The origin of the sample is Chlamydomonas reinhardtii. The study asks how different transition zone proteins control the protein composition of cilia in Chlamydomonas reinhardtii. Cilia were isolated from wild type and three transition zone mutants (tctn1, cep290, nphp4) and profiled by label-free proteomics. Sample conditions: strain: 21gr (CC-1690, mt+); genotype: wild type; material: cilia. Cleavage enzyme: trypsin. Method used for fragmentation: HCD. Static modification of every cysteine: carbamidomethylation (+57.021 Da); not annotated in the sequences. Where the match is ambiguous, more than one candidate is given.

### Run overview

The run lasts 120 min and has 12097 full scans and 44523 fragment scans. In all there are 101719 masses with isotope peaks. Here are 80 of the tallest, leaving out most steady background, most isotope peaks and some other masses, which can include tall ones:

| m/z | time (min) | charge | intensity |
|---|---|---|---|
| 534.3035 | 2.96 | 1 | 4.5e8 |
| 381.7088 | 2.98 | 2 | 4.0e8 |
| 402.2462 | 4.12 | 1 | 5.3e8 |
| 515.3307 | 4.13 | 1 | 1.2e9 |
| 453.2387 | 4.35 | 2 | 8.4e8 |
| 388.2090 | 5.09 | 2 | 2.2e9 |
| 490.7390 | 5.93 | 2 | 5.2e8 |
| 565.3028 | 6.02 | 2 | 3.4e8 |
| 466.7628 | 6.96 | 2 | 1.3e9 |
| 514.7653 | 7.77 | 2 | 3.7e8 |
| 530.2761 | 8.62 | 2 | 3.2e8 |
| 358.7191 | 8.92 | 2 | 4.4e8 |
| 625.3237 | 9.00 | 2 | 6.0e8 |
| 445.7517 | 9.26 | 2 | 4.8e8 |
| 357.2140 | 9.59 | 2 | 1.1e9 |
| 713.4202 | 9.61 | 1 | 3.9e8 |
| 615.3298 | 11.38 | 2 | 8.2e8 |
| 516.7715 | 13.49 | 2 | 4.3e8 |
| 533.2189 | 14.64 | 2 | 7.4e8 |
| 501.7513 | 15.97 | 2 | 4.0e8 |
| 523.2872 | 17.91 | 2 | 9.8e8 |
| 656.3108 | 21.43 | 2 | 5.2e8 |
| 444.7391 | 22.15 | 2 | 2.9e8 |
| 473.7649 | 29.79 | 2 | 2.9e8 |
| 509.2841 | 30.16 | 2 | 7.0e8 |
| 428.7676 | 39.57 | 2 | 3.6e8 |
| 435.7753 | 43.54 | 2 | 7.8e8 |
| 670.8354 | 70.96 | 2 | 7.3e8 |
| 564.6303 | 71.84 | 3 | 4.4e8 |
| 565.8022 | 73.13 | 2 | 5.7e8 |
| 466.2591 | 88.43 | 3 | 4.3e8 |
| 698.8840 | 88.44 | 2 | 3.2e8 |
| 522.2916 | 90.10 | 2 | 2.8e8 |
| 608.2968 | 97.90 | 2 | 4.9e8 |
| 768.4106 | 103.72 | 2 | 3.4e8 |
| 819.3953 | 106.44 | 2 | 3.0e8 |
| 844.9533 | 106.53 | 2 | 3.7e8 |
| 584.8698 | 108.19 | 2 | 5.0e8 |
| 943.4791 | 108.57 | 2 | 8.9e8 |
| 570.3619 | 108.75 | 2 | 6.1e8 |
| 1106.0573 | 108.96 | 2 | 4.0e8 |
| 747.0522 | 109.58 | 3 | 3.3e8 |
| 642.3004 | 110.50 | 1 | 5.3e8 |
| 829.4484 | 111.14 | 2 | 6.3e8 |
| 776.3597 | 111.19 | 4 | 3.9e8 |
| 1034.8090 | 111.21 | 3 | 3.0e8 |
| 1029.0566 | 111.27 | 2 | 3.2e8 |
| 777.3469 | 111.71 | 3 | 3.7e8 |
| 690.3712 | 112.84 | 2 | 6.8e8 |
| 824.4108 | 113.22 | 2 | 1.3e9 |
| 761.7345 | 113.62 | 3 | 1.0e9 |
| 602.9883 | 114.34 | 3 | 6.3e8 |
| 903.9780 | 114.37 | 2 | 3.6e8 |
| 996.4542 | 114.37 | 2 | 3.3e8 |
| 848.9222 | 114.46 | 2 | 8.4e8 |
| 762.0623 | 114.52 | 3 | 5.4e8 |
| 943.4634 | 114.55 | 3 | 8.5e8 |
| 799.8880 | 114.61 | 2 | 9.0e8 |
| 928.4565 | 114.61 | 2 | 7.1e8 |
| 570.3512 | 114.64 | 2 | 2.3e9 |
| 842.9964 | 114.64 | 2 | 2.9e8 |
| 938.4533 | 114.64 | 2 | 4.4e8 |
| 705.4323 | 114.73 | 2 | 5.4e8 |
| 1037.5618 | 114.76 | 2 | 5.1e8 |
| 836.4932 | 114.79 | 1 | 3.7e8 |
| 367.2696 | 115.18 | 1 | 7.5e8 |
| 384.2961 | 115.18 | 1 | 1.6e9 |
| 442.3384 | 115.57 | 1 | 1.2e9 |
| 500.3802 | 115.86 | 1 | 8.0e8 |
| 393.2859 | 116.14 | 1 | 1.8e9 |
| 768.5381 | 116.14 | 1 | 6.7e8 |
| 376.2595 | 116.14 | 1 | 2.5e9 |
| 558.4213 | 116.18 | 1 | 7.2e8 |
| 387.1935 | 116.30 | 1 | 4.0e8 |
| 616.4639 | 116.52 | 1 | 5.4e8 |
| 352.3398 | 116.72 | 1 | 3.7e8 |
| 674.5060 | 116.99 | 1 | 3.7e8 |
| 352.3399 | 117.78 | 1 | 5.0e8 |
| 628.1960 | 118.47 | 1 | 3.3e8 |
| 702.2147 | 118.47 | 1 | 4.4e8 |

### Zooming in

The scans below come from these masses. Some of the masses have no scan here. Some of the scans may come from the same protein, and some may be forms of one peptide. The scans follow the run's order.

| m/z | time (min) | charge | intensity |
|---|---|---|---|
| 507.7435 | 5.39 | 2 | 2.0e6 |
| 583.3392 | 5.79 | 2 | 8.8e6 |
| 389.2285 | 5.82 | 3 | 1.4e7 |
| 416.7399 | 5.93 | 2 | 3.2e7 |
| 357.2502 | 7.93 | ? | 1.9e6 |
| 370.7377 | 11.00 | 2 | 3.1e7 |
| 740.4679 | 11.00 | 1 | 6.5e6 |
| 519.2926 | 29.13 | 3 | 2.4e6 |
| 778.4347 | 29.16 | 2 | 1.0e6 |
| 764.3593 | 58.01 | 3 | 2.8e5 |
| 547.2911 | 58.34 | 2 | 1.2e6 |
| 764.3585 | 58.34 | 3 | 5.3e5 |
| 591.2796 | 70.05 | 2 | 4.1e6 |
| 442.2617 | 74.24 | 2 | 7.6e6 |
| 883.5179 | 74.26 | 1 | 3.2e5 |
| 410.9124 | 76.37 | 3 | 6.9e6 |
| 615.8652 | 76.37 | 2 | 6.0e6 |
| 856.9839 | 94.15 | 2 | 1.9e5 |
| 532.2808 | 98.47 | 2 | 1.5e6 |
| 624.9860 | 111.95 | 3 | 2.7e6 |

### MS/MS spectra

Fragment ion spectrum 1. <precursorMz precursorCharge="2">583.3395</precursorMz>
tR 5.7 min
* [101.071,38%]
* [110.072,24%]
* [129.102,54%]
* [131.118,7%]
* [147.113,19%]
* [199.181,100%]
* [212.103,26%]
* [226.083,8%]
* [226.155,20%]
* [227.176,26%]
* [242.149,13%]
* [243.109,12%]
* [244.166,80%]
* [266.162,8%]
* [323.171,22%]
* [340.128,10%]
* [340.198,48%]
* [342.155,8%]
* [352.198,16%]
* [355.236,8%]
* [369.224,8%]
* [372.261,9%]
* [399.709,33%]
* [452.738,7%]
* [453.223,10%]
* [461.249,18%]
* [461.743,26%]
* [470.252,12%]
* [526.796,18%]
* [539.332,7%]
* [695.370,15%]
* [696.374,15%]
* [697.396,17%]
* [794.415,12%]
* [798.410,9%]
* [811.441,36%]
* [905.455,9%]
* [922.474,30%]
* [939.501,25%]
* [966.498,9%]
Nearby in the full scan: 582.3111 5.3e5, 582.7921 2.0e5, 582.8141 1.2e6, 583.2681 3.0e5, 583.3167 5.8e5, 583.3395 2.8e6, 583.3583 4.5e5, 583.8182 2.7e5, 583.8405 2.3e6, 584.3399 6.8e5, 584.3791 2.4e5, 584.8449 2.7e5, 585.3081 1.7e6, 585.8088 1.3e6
Best candidate: LLQNNPNKPK [confident, 99%]
Fragment assignments:
| m/z | ion |
|---|---|
| 101.071 | imm(Q) |
| 129.102 | y1-H2O |
| 147.113 | y1 |
| 199.181 | a2 |
| 212.103 | internal NP |
| 226.155 | y2-H2O |
| 227.176 | b2 |
| 242.149 | internal LQ |
| 243.109 | internal QN |
| 244.166 | y2 |
| 340.198 | internal PNK |
| 355.236 | b3 |
| 372.261 | y3 |
| 461.743 | y8-NH3(2+) |
| 470.252 | y8(2+) |
| 526.796 | y9(2+) |
| 697.396 | y6 |
| 794.415 | b7 |
| 811.441 | y7 |
| 922.474 | y8-NH3 |
| 939.501 | y8 |

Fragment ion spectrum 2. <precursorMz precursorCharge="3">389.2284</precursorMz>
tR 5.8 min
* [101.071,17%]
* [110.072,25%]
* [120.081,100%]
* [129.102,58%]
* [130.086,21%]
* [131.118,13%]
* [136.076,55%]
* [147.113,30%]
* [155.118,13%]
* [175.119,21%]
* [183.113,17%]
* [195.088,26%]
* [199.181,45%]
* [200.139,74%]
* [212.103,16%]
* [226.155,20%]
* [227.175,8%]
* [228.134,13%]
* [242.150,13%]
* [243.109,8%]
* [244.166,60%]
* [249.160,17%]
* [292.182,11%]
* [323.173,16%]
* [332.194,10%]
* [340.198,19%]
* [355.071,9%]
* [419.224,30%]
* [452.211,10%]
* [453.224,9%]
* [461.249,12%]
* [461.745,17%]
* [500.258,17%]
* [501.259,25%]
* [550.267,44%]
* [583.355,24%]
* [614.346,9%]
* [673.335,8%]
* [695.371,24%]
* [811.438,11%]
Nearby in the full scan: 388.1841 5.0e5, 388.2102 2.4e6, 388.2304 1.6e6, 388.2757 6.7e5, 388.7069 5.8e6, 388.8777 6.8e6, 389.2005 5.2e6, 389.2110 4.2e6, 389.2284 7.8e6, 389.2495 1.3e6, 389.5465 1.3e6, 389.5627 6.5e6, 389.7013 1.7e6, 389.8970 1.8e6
The same neutral mass as scan 1, in a different charge state and at about the same time. The peaks in common include that scan's b2, y1, y2 and y7.
Best candidate: LLQNNPNKPK [confident, 99%]
Fragment assignments:
| m/z | ion |
|---|---|
| 101.071 | imm(Q) |
| 129.102 | y1-H2O |
| 130.086 | y1-NH3 |
| 147.113 | y1 |
| 199.181 | a2 |
| 226.155 | y2-H2O |
| 227.175 | b2 |
| 244.166 | y2 |
| 292.182 | y5(2+) |
| 340.198 | internal PNK |
| 461.745 | y8-NH3(2+) |
| 583.355 | y5 |
| 811.438 | y7 |

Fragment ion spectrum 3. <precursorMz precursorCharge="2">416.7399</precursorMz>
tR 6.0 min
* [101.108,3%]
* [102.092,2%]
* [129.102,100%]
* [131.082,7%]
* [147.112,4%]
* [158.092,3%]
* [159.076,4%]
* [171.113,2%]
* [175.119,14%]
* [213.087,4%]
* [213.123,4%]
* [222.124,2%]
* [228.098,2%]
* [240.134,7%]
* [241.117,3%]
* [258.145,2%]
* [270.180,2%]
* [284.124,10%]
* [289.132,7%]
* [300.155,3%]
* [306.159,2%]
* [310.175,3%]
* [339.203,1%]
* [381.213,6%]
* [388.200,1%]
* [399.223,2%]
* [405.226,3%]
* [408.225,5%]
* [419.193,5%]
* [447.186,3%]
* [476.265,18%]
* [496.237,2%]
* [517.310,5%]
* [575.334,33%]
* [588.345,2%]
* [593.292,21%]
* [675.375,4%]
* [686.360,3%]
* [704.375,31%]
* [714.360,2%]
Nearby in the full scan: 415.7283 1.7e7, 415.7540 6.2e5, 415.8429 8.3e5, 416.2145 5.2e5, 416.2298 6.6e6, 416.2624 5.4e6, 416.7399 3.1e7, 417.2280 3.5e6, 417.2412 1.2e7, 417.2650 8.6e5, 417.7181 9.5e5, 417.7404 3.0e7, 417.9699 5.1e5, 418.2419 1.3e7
Best candidate: KEVAVMR [confident, 99%]
Fragment assignments:
| m/z | ion |
|---|---|
| 101.108 | a1 |
| 158.092 | y1-NH3 |
| 171.113 | internal VA |
| 175.119 | y1 |
| 240.134 | b2-H2O |
| 241.117 | b2-NH3 |
| 258.145 | b2 |
| 270.180 | internal VAV |
| 289.132 | y2-NH3 |
| 300.155 | internal EVA |
| 306.159 | y2 |
| 339.203 | b3-H2O |
| 388.200 | y3-NH3 |
| 399.223 | internal EVAV |
| 405.226 | y3 |
| 408.225 | prec-NH3(2+) |
| 476.265 | y4 |
| 575.334 | y5 |
| 686.360 | y6-H2O |
| 704.375 | y6 |

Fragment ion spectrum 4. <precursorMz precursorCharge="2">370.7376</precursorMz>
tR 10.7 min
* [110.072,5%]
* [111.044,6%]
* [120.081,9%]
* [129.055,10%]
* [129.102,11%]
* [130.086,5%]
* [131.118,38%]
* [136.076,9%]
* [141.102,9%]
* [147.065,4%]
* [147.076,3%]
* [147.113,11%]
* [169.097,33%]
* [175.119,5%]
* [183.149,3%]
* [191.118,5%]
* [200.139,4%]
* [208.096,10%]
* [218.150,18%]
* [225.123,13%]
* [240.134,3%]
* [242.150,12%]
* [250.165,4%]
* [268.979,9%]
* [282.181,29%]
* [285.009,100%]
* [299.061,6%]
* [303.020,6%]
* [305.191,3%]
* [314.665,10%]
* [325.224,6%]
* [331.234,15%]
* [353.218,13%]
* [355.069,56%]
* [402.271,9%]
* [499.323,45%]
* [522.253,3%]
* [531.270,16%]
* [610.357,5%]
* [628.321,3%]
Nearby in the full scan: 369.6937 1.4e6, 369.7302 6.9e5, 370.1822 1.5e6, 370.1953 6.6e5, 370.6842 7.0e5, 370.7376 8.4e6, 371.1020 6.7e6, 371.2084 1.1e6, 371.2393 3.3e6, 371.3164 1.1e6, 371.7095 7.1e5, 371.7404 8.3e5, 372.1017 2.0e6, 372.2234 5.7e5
Best candidate: IQPALAK [confident, 99%]
Fragment assignments:
| m/z | ion |
|---|---|
| 129.102 | y1-H2O |
| 130.086 | y1-NH3 |
| 147.113 | y1 |
| 200.139 | y2-H2O |
| 218.150 | y2 |
| 225.123 | b2-NH3 |
| 242.150 | b2 |
| 250.165 | y5(2+) |
| 282.181 | internal PAL |
| 331.234 | y3 |
| 353.218 | internal PALA |
| 402.271 | y4 |
| 499.323 | y5 |
| 610.357 | y6-NH3 |

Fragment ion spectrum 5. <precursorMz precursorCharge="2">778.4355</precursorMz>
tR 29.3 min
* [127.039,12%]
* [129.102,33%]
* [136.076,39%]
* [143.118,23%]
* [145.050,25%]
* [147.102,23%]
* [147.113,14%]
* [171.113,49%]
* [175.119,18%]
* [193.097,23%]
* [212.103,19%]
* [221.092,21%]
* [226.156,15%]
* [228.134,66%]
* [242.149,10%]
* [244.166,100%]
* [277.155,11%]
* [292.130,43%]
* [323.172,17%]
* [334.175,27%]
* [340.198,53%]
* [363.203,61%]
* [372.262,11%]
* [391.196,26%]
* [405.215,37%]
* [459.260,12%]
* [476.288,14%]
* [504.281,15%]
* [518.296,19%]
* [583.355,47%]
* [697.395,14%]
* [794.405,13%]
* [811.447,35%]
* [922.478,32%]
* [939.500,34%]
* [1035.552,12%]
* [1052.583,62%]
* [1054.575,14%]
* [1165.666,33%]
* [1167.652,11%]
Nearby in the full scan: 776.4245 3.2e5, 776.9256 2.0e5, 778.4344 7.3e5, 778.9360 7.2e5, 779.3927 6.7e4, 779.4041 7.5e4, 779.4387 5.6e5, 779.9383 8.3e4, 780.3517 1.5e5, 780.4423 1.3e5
Compared with scan 1, the neutral mass is about 390.19 Da heavier. The peaks in common include scan 1's y1, y2, y3, y6, y7 and y8.
Best candidate: VAGYLLQNNPNKPK [confident, 99%]
Fragment assignments:
| m/z | ion |
|---|---|
| 129.102 | y1-H2O |
| 136.076 | imm(Y) |
| 143.118 | a2 |
| 147.113 | y1 |
| 171.113 | b2 |
| 193.097 | internal GY-CO |
| 212.103 | internal NP |
| 221.092 | internal GY |
| 226.156 | y2-H2O |
| 228.134 | b3 |
| 242.149 | internal LQ |
| 244.166 | y2 |
| 277.155 | internal YL |
| 292.130 | internal AGY |
| 334.175 | internal GYL |
| 340.198 | internal PNK |
| 363.203 | a4 |
| 372.262 | y3 |
| 391.196 | b4 |
| 405.215 | internal AGYL |
| 476.288 | a5 |
| 504.281 | b5 |
| 518.296 | internal YLLQ |
| 583.355 | y5 |
| 697.395 | y6 |
| 811.447 | y7 |
| 922.478 | y8-NH3 |
| 939.500 | y8 |
| 1035.552 | y9-NH3 |
| 1052.583 | y9 |
| 1165.666 | y10 |

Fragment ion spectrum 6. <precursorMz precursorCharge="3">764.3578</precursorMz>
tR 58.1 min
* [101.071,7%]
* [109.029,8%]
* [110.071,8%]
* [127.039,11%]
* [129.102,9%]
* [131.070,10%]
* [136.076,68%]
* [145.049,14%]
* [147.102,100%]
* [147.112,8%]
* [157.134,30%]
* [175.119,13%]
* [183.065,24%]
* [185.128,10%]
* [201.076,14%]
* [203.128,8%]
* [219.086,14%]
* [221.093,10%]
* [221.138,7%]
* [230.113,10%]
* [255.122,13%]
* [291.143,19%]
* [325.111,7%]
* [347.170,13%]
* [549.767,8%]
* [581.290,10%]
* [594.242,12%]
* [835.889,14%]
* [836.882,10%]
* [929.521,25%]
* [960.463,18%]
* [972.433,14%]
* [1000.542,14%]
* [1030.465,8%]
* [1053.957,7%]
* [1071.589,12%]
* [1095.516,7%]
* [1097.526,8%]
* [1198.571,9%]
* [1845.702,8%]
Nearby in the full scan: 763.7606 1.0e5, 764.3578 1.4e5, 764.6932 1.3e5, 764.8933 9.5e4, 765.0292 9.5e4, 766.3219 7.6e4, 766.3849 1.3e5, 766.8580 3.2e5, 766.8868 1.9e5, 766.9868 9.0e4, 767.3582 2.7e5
Best candidate: ALYGTDGTQN[+0.9840]ATHGSDSPISAAR [leaning, 65%]; or ALYGTDGTQ[+0.9840]NATHGSDSPISAAR [doubtful, 25%]
Too few site-determining ions to place the modification firmly.
Fragment assignments (top candidate):
| m/z | ion |
|---|---|
| 101.071 | imm(Q) |
| 110.071 | imm(H) |
| 136.076 | imm(Y) |
| 157.134 | a2 |
| 175.119 | y1 |
| 185.128 | b2 |
| 230.113 | internal SAA |
| 835.889 | y17(2+) |
| 960.463 | y10 |
| 972.433 | y20(2+) |
| 1053.957 | y21(2+) |
| 1097.526 | y11 |
| 1198.571 | y12 |

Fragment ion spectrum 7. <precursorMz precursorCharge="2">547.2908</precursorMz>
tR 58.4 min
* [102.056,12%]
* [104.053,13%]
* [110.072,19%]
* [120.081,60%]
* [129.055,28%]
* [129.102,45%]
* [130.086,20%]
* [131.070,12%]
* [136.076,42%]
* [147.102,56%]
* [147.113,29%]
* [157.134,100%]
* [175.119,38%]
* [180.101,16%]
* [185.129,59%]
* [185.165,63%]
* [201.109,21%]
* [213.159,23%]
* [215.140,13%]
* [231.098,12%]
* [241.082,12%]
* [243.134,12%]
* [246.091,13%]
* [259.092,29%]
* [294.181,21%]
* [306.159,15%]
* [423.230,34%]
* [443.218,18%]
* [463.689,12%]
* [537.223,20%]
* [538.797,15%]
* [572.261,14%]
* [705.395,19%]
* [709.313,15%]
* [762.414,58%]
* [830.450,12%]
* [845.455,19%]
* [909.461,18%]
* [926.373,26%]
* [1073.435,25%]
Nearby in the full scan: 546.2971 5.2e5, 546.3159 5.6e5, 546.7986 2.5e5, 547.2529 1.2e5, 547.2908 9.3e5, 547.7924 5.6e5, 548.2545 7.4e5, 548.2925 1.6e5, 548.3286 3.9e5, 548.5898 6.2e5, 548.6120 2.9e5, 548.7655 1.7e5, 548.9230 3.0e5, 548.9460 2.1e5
Best candidate: ALM[+15.9949]GPTNVFK [confident, 99%]
Fragment assignments:
| m/z | ion |
|---|---|
| 104.053 | imm(M) |
| 120.081 | imm(F) |
| 129.102 | y1-H2O |
| 130.086 | y1-NH3 |
| 147.113 | y1 |
| 157.134 | a2 |
| 185.129 | b2 |
| 294.181 | y2 |
| 705.395 | y6 |
| 762.414 | y7 |
| 845.455 | y8-CH4SO |

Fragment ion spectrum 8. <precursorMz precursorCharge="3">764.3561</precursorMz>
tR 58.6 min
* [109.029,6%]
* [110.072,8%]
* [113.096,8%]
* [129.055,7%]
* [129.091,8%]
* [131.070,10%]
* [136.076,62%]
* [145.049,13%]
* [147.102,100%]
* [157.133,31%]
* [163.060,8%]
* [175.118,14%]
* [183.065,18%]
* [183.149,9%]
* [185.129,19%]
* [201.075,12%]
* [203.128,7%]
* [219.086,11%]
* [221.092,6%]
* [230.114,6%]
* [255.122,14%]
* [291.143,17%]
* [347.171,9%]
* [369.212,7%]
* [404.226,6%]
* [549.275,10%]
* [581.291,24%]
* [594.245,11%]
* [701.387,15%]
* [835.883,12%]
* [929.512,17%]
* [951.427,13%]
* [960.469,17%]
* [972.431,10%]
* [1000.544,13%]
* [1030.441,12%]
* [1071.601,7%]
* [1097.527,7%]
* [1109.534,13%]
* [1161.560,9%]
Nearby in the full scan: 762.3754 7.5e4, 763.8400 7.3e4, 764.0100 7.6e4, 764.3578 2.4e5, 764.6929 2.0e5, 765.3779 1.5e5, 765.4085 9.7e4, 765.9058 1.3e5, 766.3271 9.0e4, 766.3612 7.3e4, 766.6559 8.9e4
Best candidate: ALYGTDGTQN[+0.9840]ATHGSDSPISAAR [leaning, 65%]; or ALYGTDGTQ[+0.9840]NATHGSDSPISAAR [doubtful, 20%]
Too few site-determining ions to place the modification firmly.
Fragment assignments (top candidate):
| m/z | ion |
|---|---|
| 110.072 | imm(H) |
| 136.076 | imm(Y) |
| 157.133 | a2 |
| 175.118 | y1 |
| 185.129 | b2 |
| 230.114 | internal SAA |
| 369.212 | internal PISA |
| 404.226 | y4 |
| 549.275 | y11(2+) |
| 701.387 | y7 |
| 835.883 | y17(2+) |
| 960.469 | y10 |
| 972.431 | y20(2+) |
| 1097.527 | y11 |

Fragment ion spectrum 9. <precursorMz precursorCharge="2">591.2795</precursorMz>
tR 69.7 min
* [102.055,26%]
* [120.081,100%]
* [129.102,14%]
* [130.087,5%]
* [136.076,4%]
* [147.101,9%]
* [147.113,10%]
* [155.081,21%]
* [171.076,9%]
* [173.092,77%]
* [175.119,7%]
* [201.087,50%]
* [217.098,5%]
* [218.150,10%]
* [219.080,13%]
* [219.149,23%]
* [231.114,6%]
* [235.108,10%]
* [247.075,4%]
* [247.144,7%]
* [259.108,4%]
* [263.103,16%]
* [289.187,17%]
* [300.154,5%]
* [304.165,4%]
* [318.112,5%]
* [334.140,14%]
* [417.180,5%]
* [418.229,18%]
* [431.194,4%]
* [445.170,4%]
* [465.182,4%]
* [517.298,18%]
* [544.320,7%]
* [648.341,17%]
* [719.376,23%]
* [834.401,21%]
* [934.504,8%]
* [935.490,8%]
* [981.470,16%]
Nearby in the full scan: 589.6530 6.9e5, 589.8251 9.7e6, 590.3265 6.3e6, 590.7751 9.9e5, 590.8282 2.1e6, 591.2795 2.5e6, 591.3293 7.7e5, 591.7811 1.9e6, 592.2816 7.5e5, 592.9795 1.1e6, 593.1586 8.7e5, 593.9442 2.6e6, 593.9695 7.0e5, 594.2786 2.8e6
Best candidate: AEFDAMVEAAK [confident, 99%]
Fragment assignments:
| m/z | ion |
|---|---|
| 102.055 | imm(E) |
| 120.081 | imm(F) |
| 129.102 | y1-H2O |
| 130.087 | y1-NH3 |
| 147.113 | y1 |
| 173.092 | a2 |
| 201.087 | b2 |
| 218.150 | y2 |
| 235.108 | internal FD-CO |
| 263.103 | internal FD |
| 289.187 | y3 |
| 300.154 | internal VEA |
| 318.112 | internal DAM |
| 334.140 | internal FDA |
| 417.180 | internal DAMV |
| 418.229 | y4 |
| 431.194 | internal AMVE |
| 445.170 | b4-H2O |
| 465.182 | internal FDAM |
| 517.298 | y5 |
| 648.341 | y6 |
| 719.376 | y7 |
| 834.401 | y8 |
| 981.470 | y9 |

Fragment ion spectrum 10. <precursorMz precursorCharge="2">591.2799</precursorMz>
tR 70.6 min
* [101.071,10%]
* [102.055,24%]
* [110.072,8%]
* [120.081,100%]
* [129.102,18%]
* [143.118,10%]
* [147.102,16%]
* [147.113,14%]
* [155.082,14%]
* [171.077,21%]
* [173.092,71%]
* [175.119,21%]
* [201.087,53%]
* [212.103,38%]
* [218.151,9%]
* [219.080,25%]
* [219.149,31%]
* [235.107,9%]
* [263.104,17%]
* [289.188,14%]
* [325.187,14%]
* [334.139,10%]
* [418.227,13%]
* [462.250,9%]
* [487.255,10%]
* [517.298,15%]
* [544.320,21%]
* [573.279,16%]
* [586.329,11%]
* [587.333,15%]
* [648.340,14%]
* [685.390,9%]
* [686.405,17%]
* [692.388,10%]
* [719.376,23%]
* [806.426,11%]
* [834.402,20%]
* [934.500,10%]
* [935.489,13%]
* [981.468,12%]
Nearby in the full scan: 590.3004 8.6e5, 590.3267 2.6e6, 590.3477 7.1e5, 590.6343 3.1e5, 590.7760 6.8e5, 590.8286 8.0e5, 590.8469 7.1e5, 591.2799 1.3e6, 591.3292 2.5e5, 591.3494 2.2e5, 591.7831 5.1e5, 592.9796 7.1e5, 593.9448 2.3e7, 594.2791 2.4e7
The same precursor as scan 9. Recurring here: scan 9's y2, y3, y4, y5, y6, y7, y8 and y9.
Best candidate: AEFDAMVEAAK [confident, 99%]
Fragment assignments:
| m/z | ion |
|---|---|
| 102.055 | imm(E) |
| 120.081 | imm(F) |
| 129.102 | y1-H2O |
| 147.113 | y1 |
| 173.092 | a2 |
| 201.087 | b2 |
| 218.151 | y2 |
| 235.107 | internal FD-CO |
| 263.104 | internal FD |
| 289.188 | y3 |
| 334.139 | internal FDA |
| 418.227 | y4 |
| 517.298 | y5 |
| 648.340 | y6 |
| 719.376 | y7 |
| 834.402 | y8 |
| 981.468 | y9 |

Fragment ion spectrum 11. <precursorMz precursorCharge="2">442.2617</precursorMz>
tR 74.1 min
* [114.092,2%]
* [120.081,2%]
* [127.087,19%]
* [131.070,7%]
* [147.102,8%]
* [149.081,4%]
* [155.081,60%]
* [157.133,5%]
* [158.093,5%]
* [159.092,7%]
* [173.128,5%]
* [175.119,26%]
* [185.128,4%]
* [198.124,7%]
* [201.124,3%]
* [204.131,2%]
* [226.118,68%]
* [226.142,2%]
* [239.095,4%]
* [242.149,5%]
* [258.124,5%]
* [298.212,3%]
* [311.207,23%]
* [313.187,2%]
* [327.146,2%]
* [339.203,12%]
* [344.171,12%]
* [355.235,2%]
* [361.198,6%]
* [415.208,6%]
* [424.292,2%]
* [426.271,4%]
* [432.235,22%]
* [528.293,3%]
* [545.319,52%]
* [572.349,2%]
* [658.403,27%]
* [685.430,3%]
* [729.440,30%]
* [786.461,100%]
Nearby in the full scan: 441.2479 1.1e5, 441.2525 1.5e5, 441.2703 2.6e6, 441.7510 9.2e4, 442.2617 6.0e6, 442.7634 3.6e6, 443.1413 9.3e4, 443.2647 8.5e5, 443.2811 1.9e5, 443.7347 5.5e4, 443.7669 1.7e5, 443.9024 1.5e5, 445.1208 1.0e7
Best candidate: PGAILAWR [confident, 99%]
Fragment assignments:
| m/z | ion |
|---|---|
| 127.087 | a2 |
| 155.081 | b2 |
| 157.133 | internal AI-CO |
| 158.093 | y1-NH3 |
| 159.092 | imm(W) |
| 175.119 | y1 |
| 185.128 | internal AI |
| 198.124 | a3 |
| 226.118 | b3 |
| 242.149 | internal GAI |
| 258.124 | internal AW |
| 298.212 | internal AIL |
| 311.207 | a4 |
| 339.203 | b4 |
| 344.171 | y2-NH3 |
| 355.235 | internal GAIL |
| 361.198 | y2 |
| 415.208 | y3-NH3 |
| 432.235 | y3 |
| 528.293 | y4-NH3 |
| 545.319 | y4 |
| 658.403 | y5 |
| 729.440 | y6 |
| 786.461 | y7 |

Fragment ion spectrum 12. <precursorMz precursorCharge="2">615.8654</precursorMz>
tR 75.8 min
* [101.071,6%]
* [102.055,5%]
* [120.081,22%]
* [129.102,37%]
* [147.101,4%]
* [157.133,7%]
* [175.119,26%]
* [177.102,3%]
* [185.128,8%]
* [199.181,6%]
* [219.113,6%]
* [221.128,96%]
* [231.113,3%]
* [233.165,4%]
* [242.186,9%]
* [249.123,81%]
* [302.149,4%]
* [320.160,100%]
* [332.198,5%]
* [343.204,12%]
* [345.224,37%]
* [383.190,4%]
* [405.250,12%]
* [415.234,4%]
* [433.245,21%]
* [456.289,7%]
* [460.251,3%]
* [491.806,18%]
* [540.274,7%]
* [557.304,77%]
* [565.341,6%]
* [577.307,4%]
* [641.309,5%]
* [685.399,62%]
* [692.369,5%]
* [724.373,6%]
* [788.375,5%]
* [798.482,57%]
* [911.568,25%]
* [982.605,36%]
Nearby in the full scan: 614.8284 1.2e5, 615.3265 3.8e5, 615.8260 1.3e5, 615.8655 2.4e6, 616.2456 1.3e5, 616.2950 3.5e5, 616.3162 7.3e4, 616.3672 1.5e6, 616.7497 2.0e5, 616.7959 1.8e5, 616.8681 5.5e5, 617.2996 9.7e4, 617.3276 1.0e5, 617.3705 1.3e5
Best candidate: TFALIKPDAVR [confident, 99%]
Fragment assignments:
| m/z | ion |
|---|---|
| 120.081 | imm(F) |
| 157.133 | internal AL-CO |
| 175.119 | y1 |
| 185.128 | internal AL |
| 219.113 | internal FA |
| 221.128 | a2 |
| 231.113 | b2-H2O |
| 242.186 | internal IK |
| 249.123 | b2 |
| 302.149 | b3-H2O |
| 320.160 | b3 |
| 332.198 | internal FAL |
| 343.204 | y6(2+) |
| 345.224 | y3 |
| 383.190 | internal PDAV |
| 405.250 | a4 |
| 415.234 | b4-H2O |
| 433.245 | b4 |
| 456.289 | y8(2+) |
| 460.251 | y4 |
| 491.806 | y9(2+) |
| 540.274 | y5-NH3 |
| 557.304 | y5 |
| 565.341 | y10(2+) |
| 685.399 | y6 |
| 798.482 | y7 |
| 911.568 | y8 |
| 982.605 | y9 |

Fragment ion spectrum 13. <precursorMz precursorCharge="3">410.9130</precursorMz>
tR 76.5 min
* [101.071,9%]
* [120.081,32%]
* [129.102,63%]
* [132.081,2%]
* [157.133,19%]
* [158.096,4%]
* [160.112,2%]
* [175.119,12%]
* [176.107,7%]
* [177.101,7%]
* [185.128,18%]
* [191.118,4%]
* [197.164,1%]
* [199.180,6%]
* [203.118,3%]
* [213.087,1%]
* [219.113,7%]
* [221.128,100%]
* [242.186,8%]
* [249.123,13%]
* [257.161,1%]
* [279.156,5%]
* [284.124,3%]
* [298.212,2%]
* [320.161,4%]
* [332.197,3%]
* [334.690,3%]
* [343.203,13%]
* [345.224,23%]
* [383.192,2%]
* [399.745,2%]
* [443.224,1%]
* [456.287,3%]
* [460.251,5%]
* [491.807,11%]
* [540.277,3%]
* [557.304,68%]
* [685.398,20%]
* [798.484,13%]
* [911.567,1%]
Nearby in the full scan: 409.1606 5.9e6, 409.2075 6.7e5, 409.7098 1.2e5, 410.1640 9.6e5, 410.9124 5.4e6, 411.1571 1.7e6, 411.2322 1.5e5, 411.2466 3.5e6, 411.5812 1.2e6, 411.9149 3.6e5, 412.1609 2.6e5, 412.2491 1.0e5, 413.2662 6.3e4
Same neutral mass as scan 12, in a different charge state. Recurring here: scan 12's y4, y5, y6, y6(2+), y7, y8, y8(2+) and y9(2+).
Best candidate: TFALIKPDAVR [confident, 99%]
Fragment assignments:
| m/z | ion |
|---|---|
| 120.081 | imm(F) |
| 157.133 | internal AL-CO |
| 175.119 | y1 |
| 185.128 | internal AL |
| 191.118 | internal FA-CO |
| 213.087 | internal PD |
| 219.113 | internal FA |
| 221.128 | a2 |
| 242.186 | internal IK |
| 249.123 | b2 |
| 257.161 | y2-NH3 |
| 279.156 | y5(2+) |
| 284.124 | internal PDA |
| 298.212 | internal ALI |
| 320.161 | b3 |
| 332.197 | internal FAL |
| 334.690 | y6-NH3(2+) |
| 343.203 | y6(2+) |
| 345.224 | y3 |
| 383.192 | internal PDAV |
| 399.745 | y7(2+) |
| 443.224 | y4-NH3 |
| 456.287 | y8(2+) |
| 460.251 | y4 |
| 491.807 | y9(2+) |
| 540.277 | y5-NH3 |
| 557.304 | y5 |
| 685.398 | y6 |
| 798.484 | y7 |
| 911.567 | y8 |

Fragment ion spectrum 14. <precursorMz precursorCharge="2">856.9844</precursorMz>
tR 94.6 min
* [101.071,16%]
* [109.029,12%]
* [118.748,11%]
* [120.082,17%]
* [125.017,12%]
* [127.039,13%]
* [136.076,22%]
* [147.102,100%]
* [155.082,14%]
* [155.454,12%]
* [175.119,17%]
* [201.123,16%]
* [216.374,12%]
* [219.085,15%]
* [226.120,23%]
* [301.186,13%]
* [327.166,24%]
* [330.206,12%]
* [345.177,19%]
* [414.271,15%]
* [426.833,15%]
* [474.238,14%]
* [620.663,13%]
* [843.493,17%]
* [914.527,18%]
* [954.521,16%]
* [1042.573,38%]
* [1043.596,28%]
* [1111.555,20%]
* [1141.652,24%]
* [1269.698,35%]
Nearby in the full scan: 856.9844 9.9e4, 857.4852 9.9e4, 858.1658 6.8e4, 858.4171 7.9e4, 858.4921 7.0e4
Best candidate: VTGSVQVQATNLTLGPK [confident, 99%]
Fragment assignments:
| m/z | ion |
|---|---|
| 101.071 | imm(Q) |
| 201.123 | b2 |
| 301.186 | y3 |
| 327.166 | b4-H2O |
| 345.177 | b4 |
| 414.271 | y4 |
| 843.493 | y8 |
| 914.527 | y9 |
| 1042.573 | y10 |
| 1141.652 | y11 |
| 1269.698 | y12 |

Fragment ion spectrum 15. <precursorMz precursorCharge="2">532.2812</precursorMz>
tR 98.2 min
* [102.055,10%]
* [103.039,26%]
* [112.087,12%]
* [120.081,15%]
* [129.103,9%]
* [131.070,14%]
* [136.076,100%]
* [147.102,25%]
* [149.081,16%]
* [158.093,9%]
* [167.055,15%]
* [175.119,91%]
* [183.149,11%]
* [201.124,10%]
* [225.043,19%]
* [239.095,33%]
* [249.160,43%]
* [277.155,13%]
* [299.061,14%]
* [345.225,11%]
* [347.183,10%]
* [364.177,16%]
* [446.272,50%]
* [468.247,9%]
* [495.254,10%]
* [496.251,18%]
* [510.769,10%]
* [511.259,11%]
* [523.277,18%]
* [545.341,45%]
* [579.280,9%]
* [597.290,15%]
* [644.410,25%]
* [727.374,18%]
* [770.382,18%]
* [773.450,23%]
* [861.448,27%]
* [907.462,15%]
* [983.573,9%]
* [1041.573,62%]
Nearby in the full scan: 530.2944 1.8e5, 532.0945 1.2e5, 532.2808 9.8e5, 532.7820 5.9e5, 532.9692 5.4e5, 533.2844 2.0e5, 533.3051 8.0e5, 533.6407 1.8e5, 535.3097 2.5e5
Best candidate: no peptide assigned
Part of the spectrum fits: QLDKEPLEVVTAVR [z=3] - y1 175.119, y3 345.225, y4 446.272, y5 545.341, y6 644.410, y7 773.450

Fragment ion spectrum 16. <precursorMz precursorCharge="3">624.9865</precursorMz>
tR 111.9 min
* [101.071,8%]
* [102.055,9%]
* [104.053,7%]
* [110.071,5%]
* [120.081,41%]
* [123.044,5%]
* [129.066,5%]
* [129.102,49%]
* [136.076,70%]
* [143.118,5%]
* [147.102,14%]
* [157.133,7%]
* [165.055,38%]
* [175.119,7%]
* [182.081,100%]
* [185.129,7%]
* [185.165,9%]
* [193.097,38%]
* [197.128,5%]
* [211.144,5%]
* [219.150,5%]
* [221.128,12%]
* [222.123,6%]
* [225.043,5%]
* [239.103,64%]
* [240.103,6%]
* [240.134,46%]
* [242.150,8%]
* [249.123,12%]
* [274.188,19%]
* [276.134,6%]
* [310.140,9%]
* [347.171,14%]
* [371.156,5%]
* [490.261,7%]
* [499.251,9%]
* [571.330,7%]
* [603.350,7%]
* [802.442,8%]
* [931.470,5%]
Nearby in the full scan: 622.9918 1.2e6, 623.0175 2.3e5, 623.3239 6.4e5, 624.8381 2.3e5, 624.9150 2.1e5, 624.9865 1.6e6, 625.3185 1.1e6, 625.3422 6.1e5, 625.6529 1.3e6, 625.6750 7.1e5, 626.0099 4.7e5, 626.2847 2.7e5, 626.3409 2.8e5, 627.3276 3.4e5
Best candidate: EKPSADKFEAITFVAGY [tentative, 60%]
Fragment assignments:
| m/z | ion |
|---|---|
| 101.071 | internal AG-CO |
| 102.055 | a1 |
| 120.081 | imm(F) |
| 129.066 | internal AG |
| 136.076 | imm(Y) |
| 157.133 | internal AI-CO |
| 182.081 | y1 |
| 185.129 | internal AI |
| 221.128 | internal TF-CO |
| 239.103 | y2 |
| 240.103 | y2 iso1 |
| 240.134 | b2-H2O |
| 249.123 | internal TF |
| 310.140 | y3 |
| 371.156 | internal PSAD |
| 499.251 | internal PSADK |

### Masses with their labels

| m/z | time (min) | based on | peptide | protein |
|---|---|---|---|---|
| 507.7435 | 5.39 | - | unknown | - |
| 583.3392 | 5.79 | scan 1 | LLQNNPNKPK | Nucleoside diphosphate kinase 6 (Q69B19) |
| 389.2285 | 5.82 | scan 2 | LLQNNPNKPK | Nucleoside diphosphate kinase 6 (Q69B19) |
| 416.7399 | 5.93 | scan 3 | KEVAVMR | Nucleoside diphosphate kinase 6 (Q69B19) |
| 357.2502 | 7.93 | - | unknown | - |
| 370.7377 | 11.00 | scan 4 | IQPALAK | Nucleoside diphosphate kinase 6 (Q69B19) |
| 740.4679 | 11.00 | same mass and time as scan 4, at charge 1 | IQPALAK | Nucleoside diphosphate kinase 6 (Q69B19) |
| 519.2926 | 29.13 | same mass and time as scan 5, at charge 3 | VAGYLLQNNPNKPK | Nucleoside diphosphate kinase 6 (Q69B19) |
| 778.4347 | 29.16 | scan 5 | VAGYLLQNNPNKPK | Nucleoside diphosphate kinase 6 (Q69B19) |
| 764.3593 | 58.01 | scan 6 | ALYGTDGTQN[+0.9840]ATHGSDSPISAAR (site uncertain) | Nucleoside diphosphate kinase 6 (Q69B19) |
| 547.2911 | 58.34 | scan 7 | ALM[+15.9949]GPTNVFK | Nucleoside diphosphate kinase 6 (Q69B19) |
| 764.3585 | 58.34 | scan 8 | ALYGTDGTQN[+0.9840]ATHGSDSPISAAR (site uncertain) | Nucleoside diphosphate kinase 6 (Q69B19) |
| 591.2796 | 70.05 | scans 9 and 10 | AEFDAMVEAAK | Nucleoside diphosphate kinase 6 (Q69B19) |
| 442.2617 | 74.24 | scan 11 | PGAILAWR | Nucleoside diphosphate kinase 6 (Q69B19) |
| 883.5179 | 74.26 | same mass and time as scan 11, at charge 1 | PGAILAWR | Nucleoside diphosphate kinase 6 (Q69B19) |
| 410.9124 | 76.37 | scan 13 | TFALIKPDAVR | Nucleoside diphosphate kinase 6 (Q69B19) |
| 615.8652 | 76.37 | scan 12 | TFALIKPDAVR | Nucleoside diphosphate kinase 6 (Q69B19) |
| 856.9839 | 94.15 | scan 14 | VTGSVQVQATNLTLGPK | Uncharacterized protein (A8HPF4) |
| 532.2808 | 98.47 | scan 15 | unknown | - |
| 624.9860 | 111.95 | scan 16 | EKPSADKFEAITFVAGY (uncertain) | Nucleoside diphosphate kinase 6 (Q69B19), if the peptide is right |

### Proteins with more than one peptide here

- Scans 1, 2, 3, 4, 5, 6, 7, 8, 9, 10, 11, 12 and 13: 9 peptides of Nucleoside diphosphate kinase 6 (CHLRE_16g654300v5, Q69B19). These scans cover residues 7-17, 81-98, 109-131, 161-167, 188-201, 240-250 and 380-386 of its 586 residues. Scan 16 may belong here too.